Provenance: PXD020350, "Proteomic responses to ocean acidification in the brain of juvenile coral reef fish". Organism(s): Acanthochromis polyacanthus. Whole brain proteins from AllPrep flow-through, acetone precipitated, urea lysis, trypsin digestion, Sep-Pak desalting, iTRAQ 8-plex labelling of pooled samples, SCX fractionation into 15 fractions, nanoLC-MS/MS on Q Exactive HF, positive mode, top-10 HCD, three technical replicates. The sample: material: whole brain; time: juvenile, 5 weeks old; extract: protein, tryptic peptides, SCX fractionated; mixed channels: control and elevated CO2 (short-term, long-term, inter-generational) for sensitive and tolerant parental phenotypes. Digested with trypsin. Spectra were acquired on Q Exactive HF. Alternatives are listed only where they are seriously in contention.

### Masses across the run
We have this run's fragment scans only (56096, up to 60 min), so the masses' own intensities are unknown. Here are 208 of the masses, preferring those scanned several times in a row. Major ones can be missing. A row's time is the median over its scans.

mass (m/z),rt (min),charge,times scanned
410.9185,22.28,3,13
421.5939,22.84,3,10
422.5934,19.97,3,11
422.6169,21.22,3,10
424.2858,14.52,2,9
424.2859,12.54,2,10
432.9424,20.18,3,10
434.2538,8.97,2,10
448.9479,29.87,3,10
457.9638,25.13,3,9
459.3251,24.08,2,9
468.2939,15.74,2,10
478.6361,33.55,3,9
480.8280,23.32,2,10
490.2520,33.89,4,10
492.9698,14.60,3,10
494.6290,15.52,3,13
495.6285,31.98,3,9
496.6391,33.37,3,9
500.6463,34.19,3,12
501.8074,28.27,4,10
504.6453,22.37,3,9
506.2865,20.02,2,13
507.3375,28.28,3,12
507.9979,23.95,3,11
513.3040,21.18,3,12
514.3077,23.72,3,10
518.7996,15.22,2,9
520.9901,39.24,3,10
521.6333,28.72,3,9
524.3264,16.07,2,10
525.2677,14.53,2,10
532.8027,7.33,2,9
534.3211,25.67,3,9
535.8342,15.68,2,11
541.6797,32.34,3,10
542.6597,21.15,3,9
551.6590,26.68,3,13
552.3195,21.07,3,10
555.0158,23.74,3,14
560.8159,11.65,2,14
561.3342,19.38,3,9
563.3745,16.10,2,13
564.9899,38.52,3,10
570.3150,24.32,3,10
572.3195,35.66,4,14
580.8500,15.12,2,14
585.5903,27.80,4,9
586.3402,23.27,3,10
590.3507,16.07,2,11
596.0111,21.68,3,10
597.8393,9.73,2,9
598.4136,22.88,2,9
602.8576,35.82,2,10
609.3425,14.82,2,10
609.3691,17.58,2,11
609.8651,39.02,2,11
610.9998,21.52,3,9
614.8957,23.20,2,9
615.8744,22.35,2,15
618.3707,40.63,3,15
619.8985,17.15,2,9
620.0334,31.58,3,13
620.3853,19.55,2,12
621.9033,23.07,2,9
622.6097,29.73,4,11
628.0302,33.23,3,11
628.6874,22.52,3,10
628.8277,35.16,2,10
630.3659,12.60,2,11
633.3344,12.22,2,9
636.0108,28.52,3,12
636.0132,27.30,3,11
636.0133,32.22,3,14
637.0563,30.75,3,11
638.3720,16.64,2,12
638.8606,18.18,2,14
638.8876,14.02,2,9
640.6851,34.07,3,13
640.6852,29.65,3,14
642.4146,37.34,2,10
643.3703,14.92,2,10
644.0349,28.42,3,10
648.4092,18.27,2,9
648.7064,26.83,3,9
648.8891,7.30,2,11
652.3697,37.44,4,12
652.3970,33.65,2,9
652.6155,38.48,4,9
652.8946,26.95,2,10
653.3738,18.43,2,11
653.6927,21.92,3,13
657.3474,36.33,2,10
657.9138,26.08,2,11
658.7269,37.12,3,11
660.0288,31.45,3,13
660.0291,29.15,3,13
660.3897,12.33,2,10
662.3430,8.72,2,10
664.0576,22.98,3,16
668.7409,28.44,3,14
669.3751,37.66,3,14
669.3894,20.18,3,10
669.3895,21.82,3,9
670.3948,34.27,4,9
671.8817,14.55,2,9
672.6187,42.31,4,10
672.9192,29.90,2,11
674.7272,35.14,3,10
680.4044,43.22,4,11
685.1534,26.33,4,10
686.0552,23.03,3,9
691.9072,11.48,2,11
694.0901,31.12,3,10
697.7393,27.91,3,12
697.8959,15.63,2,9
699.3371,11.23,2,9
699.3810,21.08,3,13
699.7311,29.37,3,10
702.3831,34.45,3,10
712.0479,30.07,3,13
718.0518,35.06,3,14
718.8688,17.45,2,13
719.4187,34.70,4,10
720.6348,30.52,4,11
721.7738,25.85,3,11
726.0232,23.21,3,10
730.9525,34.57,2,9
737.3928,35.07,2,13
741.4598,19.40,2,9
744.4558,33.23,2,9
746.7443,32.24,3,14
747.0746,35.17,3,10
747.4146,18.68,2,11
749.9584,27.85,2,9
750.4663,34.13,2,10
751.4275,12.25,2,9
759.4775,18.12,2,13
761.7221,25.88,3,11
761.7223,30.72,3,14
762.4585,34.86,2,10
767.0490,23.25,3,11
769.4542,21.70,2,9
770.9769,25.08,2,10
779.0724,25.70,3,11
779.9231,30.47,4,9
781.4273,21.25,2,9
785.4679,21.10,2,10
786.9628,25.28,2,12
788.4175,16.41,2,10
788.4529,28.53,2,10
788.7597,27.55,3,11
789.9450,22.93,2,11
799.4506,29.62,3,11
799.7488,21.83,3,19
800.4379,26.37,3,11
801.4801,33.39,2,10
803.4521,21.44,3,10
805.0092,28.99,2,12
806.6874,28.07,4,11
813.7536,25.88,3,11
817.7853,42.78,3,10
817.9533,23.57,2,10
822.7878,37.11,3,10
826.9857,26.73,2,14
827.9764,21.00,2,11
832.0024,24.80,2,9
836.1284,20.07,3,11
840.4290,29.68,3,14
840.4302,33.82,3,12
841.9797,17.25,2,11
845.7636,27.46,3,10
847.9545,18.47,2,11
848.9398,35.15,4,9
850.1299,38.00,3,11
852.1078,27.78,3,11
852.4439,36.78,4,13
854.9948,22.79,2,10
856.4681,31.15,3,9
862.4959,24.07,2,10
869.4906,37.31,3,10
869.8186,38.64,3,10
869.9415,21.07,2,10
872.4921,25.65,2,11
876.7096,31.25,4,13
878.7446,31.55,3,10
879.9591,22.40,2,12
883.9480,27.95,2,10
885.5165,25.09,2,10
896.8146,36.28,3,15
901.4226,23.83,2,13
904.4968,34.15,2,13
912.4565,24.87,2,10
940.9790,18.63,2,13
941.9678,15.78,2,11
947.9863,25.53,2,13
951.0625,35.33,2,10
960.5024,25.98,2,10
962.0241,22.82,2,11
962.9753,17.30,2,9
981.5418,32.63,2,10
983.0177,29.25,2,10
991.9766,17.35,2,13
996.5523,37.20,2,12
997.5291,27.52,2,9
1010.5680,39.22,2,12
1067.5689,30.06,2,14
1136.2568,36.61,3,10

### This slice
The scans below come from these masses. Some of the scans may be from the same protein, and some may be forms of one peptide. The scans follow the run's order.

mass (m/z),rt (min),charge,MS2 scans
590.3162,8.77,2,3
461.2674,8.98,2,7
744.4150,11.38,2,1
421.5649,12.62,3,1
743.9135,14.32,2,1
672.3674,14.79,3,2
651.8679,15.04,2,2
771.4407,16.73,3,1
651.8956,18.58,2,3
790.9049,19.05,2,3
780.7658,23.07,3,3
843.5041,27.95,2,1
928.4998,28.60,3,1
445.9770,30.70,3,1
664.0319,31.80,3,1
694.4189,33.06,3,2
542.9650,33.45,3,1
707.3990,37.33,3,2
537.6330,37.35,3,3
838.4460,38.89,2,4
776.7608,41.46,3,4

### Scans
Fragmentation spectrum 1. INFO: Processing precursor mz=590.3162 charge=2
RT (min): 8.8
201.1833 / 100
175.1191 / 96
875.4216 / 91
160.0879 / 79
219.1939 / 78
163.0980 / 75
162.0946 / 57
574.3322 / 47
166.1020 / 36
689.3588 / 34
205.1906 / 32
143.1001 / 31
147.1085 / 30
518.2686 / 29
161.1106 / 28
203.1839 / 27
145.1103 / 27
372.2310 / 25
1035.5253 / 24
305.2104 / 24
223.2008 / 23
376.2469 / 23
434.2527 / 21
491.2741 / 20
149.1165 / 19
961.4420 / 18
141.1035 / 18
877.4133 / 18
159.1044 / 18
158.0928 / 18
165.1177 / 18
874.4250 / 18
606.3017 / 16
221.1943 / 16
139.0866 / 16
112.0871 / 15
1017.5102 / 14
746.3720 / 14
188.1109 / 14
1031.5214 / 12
Peak labels: 175.1191 y1, 875.4216 b6-NH3, 574.3322 y5, 689.3588 y6, 372.2310 y3-NH3, 305.2104 intact tag, 376.2469 b1, 491.2741 b2, 158.0928 y1-NH3, 874.4250 b6-H2O, 606.3017 b3, 112.0871 Imm-R-NH3
Possible peptides:
1. (+304.21)-ADDNATIR - firm

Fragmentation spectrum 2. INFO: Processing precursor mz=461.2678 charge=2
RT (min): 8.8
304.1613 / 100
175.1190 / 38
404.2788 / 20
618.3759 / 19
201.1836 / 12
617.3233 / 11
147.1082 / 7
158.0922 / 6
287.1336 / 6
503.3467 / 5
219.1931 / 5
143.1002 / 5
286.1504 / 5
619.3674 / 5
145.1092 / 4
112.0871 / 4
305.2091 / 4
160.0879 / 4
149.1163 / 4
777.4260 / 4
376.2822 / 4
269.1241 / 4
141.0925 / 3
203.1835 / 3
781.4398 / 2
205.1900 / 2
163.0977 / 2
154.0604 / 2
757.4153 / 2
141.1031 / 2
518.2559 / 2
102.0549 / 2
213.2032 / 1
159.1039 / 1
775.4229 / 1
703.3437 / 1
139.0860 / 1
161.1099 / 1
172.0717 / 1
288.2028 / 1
Peak labels: none
Possible peptides: not identified

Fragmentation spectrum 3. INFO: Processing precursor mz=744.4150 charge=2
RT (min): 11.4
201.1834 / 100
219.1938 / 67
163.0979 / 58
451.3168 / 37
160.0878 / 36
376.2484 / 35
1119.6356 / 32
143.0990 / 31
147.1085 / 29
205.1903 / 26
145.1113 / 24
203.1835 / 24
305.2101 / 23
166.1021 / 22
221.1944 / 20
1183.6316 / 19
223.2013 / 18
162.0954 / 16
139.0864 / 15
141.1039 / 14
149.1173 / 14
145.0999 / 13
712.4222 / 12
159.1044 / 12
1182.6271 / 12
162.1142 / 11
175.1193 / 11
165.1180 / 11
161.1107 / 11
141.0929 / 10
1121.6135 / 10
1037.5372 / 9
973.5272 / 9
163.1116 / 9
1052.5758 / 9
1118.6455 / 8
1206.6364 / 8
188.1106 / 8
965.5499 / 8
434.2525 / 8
Peak labels: 451.3168 y1, 376.2484 b1, 305.2101 intact tag, 712.4222 prec-CH4SO++, 1037.5372 b7, 973.5272 b7-CH4SO, 965.5499 y6
Possible peptides:
1. (+304.21)-AM(+15.99)TAENVK(+304.21) - good

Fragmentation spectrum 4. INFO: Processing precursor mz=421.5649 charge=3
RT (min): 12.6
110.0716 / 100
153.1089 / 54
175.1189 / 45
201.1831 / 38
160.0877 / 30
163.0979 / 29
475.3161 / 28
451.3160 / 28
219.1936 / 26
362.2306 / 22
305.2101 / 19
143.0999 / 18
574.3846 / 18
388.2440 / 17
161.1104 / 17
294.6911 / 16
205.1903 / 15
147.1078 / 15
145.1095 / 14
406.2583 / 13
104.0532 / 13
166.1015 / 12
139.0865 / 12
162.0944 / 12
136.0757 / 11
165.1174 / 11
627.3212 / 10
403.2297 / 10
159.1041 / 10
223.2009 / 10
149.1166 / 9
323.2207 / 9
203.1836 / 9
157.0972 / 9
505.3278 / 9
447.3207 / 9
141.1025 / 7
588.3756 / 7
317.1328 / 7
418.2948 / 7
Peak labels: 110.0716 Imm-H, 175.1189 y1, 305.2101 intact tag, 406.2583 b1, 104.0532 Imm-M, 627.3212 y5, 403.2297 y3, 505.3278 b2
Possible peptides:
1. (+304.21)-TVMSHLDR - firm

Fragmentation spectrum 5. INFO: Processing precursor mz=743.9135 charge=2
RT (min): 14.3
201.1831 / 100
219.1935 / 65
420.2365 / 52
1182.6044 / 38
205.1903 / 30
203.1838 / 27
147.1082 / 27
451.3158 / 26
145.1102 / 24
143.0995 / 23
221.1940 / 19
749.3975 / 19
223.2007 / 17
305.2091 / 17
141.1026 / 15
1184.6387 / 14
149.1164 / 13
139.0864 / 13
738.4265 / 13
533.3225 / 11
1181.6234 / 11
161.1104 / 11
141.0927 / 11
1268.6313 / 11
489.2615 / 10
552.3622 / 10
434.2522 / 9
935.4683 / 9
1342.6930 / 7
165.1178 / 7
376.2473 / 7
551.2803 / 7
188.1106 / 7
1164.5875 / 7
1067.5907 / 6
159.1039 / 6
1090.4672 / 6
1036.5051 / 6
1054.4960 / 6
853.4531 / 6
Peak labels: 420.2365 b1, 451.3158 y1, 749.3975 b4, 305.2091 intact tag, 738.4265 y4, 533.3225 b2, 552.3622 y2, 935.4683 b6, 1067.5907 y7, 1036.5051 b7, 853.4531 y5
Possible peptides:
1. (+304.21)-DLTDGETK(+304.21) - firm

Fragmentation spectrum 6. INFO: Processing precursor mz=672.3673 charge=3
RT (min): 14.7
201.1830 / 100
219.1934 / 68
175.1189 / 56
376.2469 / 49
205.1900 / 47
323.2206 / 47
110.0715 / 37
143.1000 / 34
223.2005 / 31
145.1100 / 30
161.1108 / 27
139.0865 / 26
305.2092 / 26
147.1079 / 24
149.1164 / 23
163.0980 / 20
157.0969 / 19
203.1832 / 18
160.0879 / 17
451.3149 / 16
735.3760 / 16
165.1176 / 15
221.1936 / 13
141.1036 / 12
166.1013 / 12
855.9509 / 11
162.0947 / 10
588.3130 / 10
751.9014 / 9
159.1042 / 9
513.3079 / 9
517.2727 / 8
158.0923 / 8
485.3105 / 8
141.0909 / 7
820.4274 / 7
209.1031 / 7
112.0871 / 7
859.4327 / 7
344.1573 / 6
Peak labels: none
Possible peptides: no peptide assigned

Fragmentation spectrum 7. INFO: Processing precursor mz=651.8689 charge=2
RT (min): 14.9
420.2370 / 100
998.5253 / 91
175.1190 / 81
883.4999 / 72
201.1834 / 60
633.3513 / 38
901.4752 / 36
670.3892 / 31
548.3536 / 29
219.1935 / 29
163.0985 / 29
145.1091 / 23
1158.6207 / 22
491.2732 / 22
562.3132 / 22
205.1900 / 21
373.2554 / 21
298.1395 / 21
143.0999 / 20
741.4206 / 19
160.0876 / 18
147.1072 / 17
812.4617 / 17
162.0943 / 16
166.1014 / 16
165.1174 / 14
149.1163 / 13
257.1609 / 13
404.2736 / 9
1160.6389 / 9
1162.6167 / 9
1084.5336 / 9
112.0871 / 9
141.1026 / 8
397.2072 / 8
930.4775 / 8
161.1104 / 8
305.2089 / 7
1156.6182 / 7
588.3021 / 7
Peak labels: 420.2370 b1, 175.1190 y1, 883.4999 y9, 633.3513 b4, 670.3892 y6, 491.2732 b2, 562.3132 b3, 373.2554 y3, 298.1395 int(PAE), 741.4206 y7, 812.4617 y8, 257.1609 y2-NH3, 112.0871 Imm-R-NH3, 397.2072 int(PAEV), 930.4775 b7
Possible peptides:
1. (+304.21)-DAAAPAEVVR - firm

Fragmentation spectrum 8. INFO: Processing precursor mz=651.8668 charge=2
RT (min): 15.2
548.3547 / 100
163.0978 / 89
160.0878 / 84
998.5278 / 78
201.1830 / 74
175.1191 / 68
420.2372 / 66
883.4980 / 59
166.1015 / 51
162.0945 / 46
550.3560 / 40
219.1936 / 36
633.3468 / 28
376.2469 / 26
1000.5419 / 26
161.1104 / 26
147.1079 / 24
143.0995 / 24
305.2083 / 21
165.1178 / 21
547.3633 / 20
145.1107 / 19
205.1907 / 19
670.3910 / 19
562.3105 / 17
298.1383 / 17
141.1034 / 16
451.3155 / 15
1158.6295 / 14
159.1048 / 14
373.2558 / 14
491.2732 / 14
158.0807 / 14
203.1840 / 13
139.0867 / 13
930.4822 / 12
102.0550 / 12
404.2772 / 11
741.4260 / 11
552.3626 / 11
Same precursor as scan 7 and at about the same time. The peaks in common include that scan's b3, b4, b7, y1, y3, y6, y7 and y9.
Peak labels: 175.1191 y1, 420.2372 b1, 883.4980 y9, 633.3468 b4, 670.3910 y6, 562.3105 b3, 298.1383 int(PAE), 373.2558 y3, 491.2732 b2, 930.4822 b7, 102.0550 Imm-E, 741.4260 y7
Possible peptides:
1. (+304.21)-DAAAPAEVVR - firm

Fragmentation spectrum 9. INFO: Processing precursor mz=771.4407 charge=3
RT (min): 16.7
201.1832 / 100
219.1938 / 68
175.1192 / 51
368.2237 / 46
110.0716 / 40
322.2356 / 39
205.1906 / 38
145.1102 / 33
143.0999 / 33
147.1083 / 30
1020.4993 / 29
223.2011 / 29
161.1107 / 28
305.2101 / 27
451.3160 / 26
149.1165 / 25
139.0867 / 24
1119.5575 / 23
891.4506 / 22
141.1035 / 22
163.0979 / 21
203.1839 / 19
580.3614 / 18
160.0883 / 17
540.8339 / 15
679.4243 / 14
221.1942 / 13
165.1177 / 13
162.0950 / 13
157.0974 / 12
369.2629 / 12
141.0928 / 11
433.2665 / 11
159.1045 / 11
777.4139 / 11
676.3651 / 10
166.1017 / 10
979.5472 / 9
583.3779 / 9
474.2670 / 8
Peak labels: 175.1192 y1, 1020.4993 y9, 1119.5575 y10, 891.4506 y8, 540.8339 b6++, 369.2629 b1++, 777.4139 y7, 676.3651 y6, 474.2670 y4
Possible peptides:
1. (+304.21)-K(+304.21)AGGGTIVENTTTGIER - firm

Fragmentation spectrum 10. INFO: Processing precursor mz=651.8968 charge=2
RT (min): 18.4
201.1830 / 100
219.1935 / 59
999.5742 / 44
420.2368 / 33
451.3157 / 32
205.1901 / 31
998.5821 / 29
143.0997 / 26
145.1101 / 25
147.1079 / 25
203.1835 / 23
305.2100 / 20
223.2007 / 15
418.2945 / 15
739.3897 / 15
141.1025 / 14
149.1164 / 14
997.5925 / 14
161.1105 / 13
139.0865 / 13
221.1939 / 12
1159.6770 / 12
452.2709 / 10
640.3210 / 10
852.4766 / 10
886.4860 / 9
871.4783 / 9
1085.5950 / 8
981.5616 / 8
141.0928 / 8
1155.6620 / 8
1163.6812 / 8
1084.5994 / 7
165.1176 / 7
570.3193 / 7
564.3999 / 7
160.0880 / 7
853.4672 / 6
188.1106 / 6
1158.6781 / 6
Peak labels: none
Possible peptides: unknown

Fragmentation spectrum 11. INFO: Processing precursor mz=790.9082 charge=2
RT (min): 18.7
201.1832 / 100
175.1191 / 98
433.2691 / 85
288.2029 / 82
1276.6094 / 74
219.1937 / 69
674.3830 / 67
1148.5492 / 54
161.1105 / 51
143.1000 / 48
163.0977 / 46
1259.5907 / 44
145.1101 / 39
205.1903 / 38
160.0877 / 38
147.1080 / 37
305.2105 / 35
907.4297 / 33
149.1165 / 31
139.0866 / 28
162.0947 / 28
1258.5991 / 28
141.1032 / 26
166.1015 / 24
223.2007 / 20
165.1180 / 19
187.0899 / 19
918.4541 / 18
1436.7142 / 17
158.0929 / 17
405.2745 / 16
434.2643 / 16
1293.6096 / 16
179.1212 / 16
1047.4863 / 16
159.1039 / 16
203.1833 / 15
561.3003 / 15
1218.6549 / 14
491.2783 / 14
Peak labels: 175.1191 y1, 433.2691 b1, 288.2029 y2, 674.3830 y6, 1148.5492 y10, 305.2105 intact tag, 907.4297 b5, 918.4541 y8, 158.0929 y1-NH3, 405.2745 a1, 1293.6096 b9, 1047.4863 y9, 561.3003 y5
Possible peptides:
1. (+304.21)-QTEEDISGELR - firm

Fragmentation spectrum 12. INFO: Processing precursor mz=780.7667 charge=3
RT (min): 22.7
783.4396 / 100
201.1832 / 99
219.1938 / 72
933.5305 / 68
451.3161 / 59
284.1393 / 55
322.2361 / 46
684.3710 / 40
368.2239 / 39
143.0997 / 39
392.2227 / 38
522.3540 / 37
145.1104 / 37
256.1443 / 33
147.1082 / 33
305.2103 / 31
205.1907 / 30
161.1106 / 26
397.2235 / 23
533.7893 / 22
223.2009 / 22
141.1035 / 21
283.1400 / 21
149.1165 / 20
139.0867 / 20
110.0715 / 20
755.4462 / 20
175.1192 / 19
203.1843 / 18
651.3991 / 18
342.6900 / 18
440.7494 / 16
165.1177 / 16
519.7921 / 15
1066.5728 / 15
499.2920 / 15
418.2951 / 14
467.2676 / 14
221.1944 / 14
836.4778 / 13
Peak labels: 783.4396 b5, 933.5305 y6, 451.3161 y1, 684.3710 b4, 392.2227 b5++, 522.3540 y2, 305.2103 intact tag, 397.2235 int(PWI), 533.7893 b7++, 283.1400 int(PGQ), 110.0715 Imm-H, 755.4462 a5, 651.3991 y3, 342.6900 b4++, 440.7494 b6++, 1066.5728 b7, 499.2920 b2, 467.2676 y6++, 836.4778 y5
Possible peptides:
1. (+304.21)-GHANVPWIVEPGQEAK(+304.21) - firm

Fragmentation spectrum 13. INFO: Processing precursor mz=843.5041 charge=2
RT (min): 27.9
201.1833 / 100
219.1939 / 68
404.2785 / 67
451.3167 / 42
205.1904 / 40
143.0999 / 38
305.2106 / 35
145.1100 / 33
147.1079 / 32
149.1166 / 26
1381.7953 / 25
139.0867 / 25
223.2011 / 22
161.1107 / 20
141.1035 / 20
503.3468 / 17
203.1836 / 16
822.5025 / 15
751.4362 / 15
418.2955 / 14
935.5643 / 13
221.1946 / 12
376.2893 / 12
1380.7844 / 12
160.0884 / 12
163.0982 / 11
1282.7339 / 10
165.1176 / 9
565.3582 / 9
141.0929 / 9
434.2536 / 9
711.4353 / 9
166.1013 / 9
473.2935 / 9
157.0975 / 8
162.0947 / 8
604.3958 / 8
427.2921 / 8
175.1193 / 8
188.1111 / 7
Peak labels: 404.2785 b1, 451.3167 y1, 305.2106 intact tag, 503.3468 b2, 822.5025 b5, 751.4362 y4, 376.2893 a1, 1282.7339 y9, 565.3582 y2, 604.3958 b3
Possible peptides:
1. (+304.21)-VVTFALGENK(+304.21) - firm

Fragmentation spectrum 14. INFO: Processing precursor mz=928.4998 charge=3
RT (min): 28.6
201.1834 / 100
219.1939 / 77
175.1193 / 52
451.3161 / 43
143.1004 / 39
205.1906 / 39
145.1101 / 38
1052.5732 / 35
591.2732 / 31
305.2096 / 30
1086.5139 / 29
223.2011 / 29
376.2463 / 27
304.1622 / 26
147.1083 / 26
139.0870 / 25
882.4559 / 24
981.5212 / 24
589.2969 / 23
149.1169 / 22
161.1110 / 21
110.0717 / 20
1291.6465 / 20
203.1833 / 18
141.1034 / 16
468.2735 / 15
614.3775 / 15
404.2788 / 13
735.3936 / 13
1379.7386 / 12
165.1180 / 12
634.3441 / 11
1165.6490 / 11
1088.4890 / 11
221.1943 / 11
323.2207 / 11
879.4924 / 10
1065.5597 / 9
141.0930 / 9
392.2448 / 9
Peak labels: 451.3161 y1, 1052.5732 b7, 305.2096 intact tag, 882.4559 b5, 981.5212 b6, 589.2969 y7-NH3++, 110.0717 Imm-H, 1291.6465 y8, 614.3775 y2, 735.3936 b4, 1379.7386 b10, 634.3441 b3, 1165.6490 b8, 879.4924 y4, 1065.5597 y6, 392.2448 b1
Possible peptides:
1. (+304.21)-SQNTFVAIVDLPEGEHQYK(+304.21) - firm

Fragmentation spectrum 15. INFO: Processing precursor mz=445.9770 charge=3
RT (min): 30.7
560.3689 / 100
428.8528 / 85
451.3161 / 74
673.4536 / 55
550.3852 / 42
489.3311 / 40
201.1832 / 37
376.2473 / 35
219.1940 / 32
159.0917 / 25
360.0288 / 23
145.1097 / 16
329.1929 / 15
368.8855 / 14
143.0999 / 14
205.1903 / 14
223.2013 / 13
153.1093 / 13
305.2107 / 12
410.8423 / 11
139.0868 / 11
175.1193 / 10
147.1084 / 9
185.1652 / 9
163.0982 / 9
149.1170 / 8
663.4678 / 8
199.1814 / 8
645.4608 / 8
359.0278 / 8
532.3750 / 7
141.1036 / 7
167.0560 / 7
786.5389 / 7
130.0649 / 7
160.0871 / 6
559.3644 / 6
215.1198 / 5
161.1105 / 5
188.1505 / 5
Peak labels: 560.3689 b3, 451.3161 y1, 673.4536 b4, 550.3852 y2, 489.3311 b2, 376.2473 b1, 305.2107 intact tag, 663.4678 y3, 645.4608 y3-H2O, 532.3750 a3, 786.5389 b5
Possible peptides:
1. (+304.21)-ALALLVK(+304.21) - good

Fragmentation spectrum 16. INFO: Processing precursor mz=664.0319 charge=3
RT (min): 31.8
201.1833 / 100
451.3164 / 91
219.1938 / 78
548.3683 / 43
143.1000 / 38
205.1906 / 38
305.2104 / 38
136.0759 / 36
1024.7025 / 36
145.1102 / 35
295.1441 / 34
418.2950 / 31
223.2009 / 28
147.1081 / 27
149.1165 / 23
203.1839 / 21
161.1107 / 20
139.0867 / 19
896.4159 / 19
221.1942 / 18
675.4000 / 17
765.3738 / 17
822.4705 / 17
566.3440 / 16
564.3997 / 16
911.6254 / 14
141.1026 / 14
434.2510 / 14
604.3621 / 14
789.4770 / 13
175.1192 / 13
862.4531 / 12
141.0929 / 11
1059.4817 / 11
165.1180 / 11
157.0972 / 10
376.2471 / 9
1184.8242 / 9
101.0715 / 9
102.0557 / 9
Peak labels: 451.3164 y1, 548.3683 y2, 305.2104 intact tag, 675.4000 b4, 822.4705 b5, 604.3621 b3, 376.2471 b1, 102.0557 Imm-E
Possible peptides:
1. (+304.21)-ALDAFAGETFDPK(+304.21) - firm

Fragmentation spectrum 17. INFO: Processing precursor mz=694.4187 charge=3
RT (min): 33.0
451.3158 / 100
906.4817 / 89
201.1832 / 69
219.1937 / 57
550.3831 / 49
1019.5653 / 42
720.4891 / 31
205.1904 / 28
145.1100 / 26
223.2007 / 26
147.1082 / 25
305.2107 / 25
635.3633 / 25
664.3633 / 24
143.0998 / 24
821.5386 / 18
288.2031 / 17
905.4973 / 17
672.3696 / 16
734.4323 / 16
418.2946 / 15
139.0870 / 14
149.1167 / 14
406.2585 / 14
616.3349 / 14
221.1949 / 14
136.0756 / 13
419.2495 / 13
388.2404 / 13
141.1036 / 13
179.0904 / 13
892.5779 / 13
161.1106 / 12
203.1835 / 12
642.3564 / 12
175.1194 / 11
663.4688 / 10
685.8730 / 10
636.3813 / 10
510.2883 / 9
Peak labels: none
Possible peptides: no reliable match
Several fragments fit a peptide of similar m/z: (+304.21)-TTGAVGNIVAATGLVK(+304.21) [z=3] - 451.3158 y1, 550.3831 y2, 635.3633 b4, 663.4688 y3, 720.4891 y4, 734.4323 b5, 821.5386 y5, 892.5779 y6, 905.4973 b7

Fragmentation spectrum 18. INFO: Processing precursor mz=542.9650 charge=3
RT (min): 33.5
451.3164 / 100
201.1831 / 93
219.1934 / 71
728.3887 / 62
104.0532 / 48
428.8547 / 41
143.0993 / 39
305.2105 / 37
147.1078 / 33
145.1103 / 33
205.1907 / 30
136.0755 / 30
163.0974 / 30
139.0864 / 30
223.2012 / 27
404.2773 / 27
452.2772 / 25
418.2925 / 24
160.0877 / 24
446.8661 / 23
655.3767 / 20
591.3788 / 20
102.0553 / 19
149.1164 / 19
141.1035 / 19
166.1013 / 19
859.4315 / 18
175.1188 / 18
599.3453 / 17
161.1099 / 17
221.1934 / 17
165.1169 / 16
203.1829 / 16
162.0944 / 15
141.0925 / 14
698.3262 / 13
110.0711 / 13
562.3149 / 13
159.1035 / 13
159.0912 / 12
Peak labels: 451.3164 y1, 728.3887 b3, 104.0532 Imm-M, 305.2105 intact tag, 452.2772 b1, 655.3767 y3, 102.0553 Imm-E, 859.4315 b4, 599.3453 b2
Possible peptides:
1. (+304.21)-FFEMIGM(+15.99)K(+304.21) - firm

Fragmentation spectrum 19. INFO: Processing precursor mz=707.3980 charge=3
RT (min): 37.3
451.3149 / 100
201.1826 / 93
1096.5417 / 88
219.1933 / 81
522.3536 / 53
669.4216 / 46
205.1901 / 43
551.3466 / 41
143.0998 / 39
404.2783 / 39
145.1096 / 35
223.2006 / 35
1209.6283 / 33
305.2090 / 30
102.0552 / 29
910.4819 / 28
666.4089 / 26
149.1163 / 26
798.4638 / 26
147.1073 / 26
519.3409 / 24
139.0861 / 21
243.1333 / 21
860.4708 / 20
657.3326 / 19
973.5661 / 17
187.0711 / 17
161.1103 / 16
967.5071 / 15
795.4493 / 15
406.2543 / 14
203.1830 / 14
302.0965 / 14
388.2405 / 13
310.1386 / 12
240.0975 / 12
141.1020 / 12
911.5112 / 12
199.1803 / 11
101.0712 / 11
Peak labels: 451.3149 y1, 1096.5417 b7, 522.3536 y2, 669.4216 y3, 1209.6283 b8, 305.2090 intact tag, 102.0552 Imm-E, 910.4819 b5, 666.4089 b3, 798.4638 y4, 519.3409 b2, 967.5071 b6, 795.4493 b4, 406.2543 b1, 302.0965 int(EDG)
Possible peptides:
1. (+304.21)-TLFEDGELLEFAK(+304.21) - firm

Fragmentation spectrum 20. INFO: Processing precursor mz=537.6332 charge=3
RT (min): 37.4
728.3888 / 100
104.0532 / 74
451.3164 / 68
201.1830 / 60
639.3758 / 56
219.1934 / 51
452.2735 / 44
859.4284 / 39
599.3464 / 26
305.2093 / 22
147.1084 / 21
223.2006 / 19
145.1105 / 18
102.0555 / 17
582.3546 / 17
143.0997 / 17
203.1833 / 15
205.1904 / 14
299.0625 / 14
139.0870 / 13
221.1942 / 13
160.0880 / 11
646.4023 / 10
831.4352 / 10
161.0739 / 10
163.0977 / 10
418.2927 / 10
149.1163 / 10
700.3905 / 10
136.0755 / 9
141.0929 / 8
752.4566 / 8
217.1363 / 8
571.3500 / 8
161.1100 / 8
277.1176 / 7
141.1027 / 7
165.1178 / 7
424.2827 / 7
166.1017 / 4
Against scan 18, the neutral mass is about 16.00 Da lighter. Shared peaks include scan 18's b1, b2, b3, b4 and y1. Shifted by that mass: scan 18's y3 to 639.3758.
Peak labels: 728.3888 b3, 104.0532 Imm-M, 451.3164 y1, 639.3758 y3, 452.2735 b1, 859.4284 b4, 599.3464 b2, 305.2093 intact tag, 102.0555 Imm-E, 582.3546 y2, 831.4352 a4, 700.3905 a3, 752.4566 y4, 571.3500 a2, 277.1176 int(FE), 424.2827 a1
Possible peptides:
1. (+304.21)-FFEMIGMK(+304.21) - firm

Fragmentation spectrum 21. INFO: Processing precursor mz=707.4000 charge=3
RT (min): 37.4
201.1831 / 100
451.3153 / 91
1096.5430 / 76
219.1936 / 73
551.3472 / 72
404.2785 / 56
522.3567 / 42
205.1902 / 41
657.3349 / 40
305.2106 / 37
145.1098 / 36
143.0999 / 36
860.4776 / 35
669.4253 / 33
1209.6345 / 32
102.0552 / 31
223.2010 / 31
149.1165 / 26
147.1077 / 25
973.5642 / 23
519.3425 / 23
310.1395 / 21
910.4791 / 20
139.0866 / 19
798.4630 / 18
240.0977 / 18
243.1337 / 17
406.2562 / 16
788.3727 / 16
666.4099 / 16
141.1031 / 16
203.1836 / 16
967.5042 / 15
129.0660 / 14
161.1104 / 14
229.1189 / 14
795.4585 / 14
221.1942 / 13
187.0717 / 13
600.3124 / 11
Same precursor as scan 19 and at about the same time. Shared peaks include that scan's b5, b6, b7, b8, y1, y2, y3 and y4.
Peak labels: 451.3153 y1, 1096.5430 b7, 522.3567 y2, 305.2106 intact tag, 669.4253 y3, 1209.6345 b8, 102.0552 Imm-E, 519.3425 b2, 910.4791 b5, 798.4630 y4, 406.2562 b1, 666.4099 b3, 967.5042 b6, 795.4585 b4
Possible peptides:
1. (+304.21)-TLFEDGELLEFAK(+304.21) - good

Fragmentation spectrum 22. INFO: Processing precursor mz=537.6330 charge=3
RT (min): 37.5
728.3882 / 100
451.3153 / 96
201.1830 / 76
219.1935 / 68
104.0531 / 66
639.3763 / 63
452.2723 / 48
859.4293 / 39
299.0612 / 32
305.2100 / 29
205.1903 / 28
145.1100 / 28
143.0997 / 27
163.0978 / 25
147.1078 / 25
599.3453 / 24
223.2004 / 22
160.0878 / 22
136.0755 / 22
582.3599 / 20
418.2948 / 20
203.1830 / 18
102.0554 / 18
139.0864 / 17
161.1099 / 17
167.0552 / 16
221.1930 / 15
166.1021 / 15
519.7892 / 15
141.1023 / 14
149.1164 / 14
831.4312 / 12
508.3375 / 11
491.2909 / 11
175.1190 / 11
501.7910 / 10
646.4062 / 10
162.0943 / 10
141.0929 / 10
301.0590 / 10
The same precursor as scan 20 and at about the same time. The peaks in common include scan 20's b2, b3, b4, y1, y2 and y3.
Peak labels: 728.3882 b3, 451.3153 y1, 104.0531 Imm-M, 639.3763 y3, 859.4293 b4, 305.2100 intact tag, 599.3453 b2, 582.3599 y2, 102.0554 Imm-E, 831.4312 a4
Possible peptides:
1. (+304.21)-FFEMIGMK(+304.21) - firm

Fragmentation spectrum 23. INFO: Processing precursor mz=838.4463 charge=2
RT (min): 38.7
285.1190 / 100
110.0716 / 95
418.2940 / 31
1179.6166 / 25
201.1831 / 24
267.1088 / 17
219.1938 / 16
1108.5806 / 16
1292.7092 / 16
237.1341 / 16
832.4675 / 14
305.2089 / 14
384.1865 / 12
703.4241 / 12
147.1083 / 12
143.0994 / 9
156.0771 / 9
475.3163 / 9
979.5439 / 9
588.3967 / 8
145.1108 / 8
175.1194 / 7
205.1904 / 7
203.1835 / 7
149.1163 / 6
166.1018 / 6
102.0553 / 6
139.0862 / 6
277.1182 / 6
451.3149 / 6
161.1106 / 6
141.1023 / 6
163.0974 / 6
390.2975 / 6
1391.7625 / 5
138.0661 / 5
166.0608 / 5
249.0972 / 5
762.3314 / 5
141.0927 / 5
Peak labels: 285.1190 y2, 110.0716 Imm-H, 418.2940 b1, 1179.6166 b8, 267.1088 y2-H2O, 1108.5806 b7, 1292.7092 b9, 237.1341 int(VH), 832.4675 b5, 305.2089 intact tag, 384.1865 y3, 703.4241 b4, 475.3163 b2, 979.5439 b6, 588.3967 b3, 102.0553 Imm-E, 277.1182 int(EF), 390.2975 a1, 1391.7625 b10
Possible peptides:
1. (+304.21)-IGIDEFEALVHE - firm

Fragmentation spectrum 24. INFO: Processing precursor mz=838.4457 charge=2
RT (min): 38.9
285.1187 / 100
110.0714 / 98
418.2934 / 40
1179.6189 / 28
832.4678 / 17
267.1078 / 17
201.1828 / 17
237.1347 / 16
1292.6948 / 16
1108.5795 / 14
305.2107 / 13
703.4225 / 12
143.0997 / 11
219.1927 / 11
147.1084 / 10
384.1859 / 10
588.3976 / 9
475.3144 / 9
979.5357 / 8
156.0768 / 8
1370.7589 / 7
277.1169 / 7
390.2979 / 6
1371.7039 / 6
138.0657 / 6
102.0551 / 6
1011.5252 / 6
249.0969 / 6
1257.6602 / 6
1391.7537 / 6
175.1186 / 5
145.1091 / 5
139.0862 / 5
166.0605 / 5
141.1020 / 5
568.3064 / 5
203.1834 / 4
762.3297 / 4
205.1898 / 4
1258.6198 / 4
Same precursor as scan 23 and at about the same time. Recurring here: scan 23's b5, b6, b7, b8, b9, b10, y2 and y3.
Peak labels: 285.1187 y2, 110.0714 Imm-H, 418.2934 b1, 1179.6189 b8, 832.4678 b5, 267.1078 y2-H2O, 237.1347 int(VH), 1292.6948 b9, 1108.5795 b7, 305.2107 intact tag, 703.4225 b4, 384.1859 y3, 588.3976 b3, 475.3144 b2, 979.5357 b6, 277.1169 int(EF), 390.2979 a1, 102.0551 Imm-E, 1391.7537 b10, 568.3064 y5
Possible peptides:
1. (+304.21)-IGIDEFEALVHE - firm

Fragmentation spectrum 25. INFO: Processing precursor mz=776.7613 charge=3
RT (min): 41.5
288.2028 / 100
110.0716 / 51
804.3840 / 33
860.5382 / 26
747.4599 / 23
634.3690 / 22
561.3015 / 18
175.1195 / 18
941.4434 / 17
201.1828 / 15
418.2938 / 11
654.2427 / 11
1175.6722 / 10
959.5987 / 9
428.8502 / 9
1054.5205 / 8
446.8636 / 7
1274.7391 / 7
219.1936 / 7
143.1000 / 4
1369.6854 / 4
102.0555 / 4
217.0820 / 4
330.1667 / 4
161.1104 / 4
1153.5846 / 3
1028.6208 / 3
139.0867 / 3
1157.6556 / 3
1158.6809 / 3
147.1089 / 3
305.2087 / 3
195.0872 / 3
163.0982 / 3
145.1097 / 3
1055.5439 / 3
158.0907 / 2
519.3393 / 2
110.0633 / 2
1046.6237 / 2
Peak labels: 288.2028 y2, 110.0716 Imm-H, 804.3840 y8, 860.5382 b5, 747.4599 b4, 634.3690 b3, 561.3015 y5, 175.1195 y1, 941.4434 y9, 418.2938 b1, 1175.6722 b8, 959.5987 b6, 1054.5205 y10, 1274.7391 b9, 1369.6854 y13, 102.0555 Imm-E, 217.0820 int(TD), 330.1667 int(TDI), 1153.5846 y11, 1028.6208 b7-H2O, 1157.6556 b8-H2O, 195.0872 int(HG), 158.0907 y1-NH3, 519.3393 b2, 1046.6237 b7
Possible peptides:
1. (+304.21)-LTDIIVSEVLHGADGTDIR - firm

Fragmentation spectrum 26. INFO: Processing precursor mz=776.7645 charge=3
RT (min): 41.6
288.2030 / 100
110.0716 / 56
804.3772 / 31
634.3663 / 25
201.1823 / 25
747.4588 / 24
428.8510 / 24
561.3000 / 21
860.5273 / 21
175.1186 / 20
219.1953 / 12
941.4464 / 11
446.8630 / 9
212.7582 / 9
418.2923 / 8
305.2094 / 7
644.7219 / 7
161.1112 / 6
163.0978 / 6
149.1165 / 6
Same precursor as scan 25 and at about the same time. The peaks in common include that scan's b3, b4, b5, y1, y2, y5, y8 and y9.
Peak labels: 288.2030 y2, 110.0716 Imm-H, 804.3772 y8, 634.3663 b3, 747.4588 b4, 561.3000 y5, 860.5273 b5, 175.1186 y1, 941.4464 y9, 418.2923 b1, 305.2094 intact tag
Possible peptides:
1. (+304.21)-LTDIIVSEVLHGADGTDIR - firm

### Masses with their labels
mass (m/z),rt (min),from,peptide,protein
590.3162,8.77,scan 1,(+304.21)-ADDNATIR,EIF3G
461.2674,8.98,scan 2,not assigned,-
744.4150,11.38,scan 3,(+304.21)-AM(+15.99)TAENVK(+304.21),Parvalbumin (A0A3Q1F343)
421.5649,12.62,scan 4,(+304.21)-TVMSHLDR,N-acetyltaurine hydrolase (A0A3Q1F0R4)
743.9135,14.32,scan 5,(+304.21)-DLTDGETK(+304.21),Parvalbumin (A0A3Q1F343)
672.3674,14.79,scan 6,not assigned,-
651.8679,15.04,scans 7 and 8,(+304.21)-DAAAPAEVVR,N-acetyltaurine hydrolase (A0A3Q1F0R4)
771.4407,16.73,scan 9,(+304.21)-K(+304.21)AGGGTIVENTTTGIER,N-acetyltaurine hydrolase (A0A3Q1F0R4)
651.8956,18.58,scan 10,not assigned,-
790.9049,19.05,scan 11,(+304.21)-QTEEDISGELR,Sex hormone binding globulin (A0A3Q1G9E0)
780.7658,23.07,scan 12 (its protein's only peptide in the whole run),(+304.21)-GHANVPWIVEPGQEAK(+304.21),PID domain-containing protein (A0A3Q1HUE9) (rests on one peptide)
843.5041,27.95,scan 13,(+304.21)-VVTFALGENK(+304.21),Sex hormone binding globulin (A0A3Q1G9E0)
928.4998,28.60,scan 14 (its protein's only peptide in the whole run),(+304.21)-SQNTFVAIVDLPEGEHQYK(+304.21),"Protein kinase, AMP-activated, beta 1 non-catalytic subunit, a (A0A3Q1ERP3) (rests on one peptide)"
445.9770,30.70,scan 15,(+304.21)-ALALLVK(+304.21),N-acetyltaurine hydrolase (A0A3Q1F0R4)
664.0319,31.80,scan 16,(+304.21)-ALDAFAGETFDPK(+304.21),Parvalbumin (A0A3Q1F343)
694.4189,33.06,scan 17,not assigned,-
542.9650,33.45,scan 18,(+304.21)-FFEMIGM(+15.99)K(+304.21),Parvalbumin (A0A3Q1F343)
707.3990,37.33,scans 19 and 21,(+304.21)-TLFEDGELLEFAK(+304.21),N-acetyltaurine hydrolase (A0A3Q1F0R4)
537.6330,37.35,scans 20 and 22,(+304.21)-FFEMIGMK(+304.21),Parvalbumin (A0A3Q1F343)
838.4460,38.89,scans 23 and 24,(+304.21)-IGIDEFEALVHE,Parvalbumin (A0A3Q1F343)
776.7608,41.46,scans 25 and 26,(+304.21)-LTDIIVSEVLHGADGTDIR,N-acetyltaurine hydrolase (A0A3Q1F0R4)

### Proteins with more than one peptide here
- Scans 3, 5, 16, 18, 20, 22, 23 and 24: 5 peptides of Parvalbumin (A0A3Q1F343). These scans cover residues 20-32, 34-49, 81-88 and 102-113 of its 113 residues.
- Scans 4, 7, 8, 9, 15, 19, 21, 25 and 26: 6 peptides of N-acetyltaurine hydrolase (A0A3Q1F0R4). These scans cover residues 89-105, 145-163, 205-214, 226-246 and 280-286 of its 349 residues.
- Scans 11 and 13: 2 peptides of Sex hormone binding globulin (A0A3Q1G9E0). These scans cover residues 53-63 and 178-187 of its 249 residues.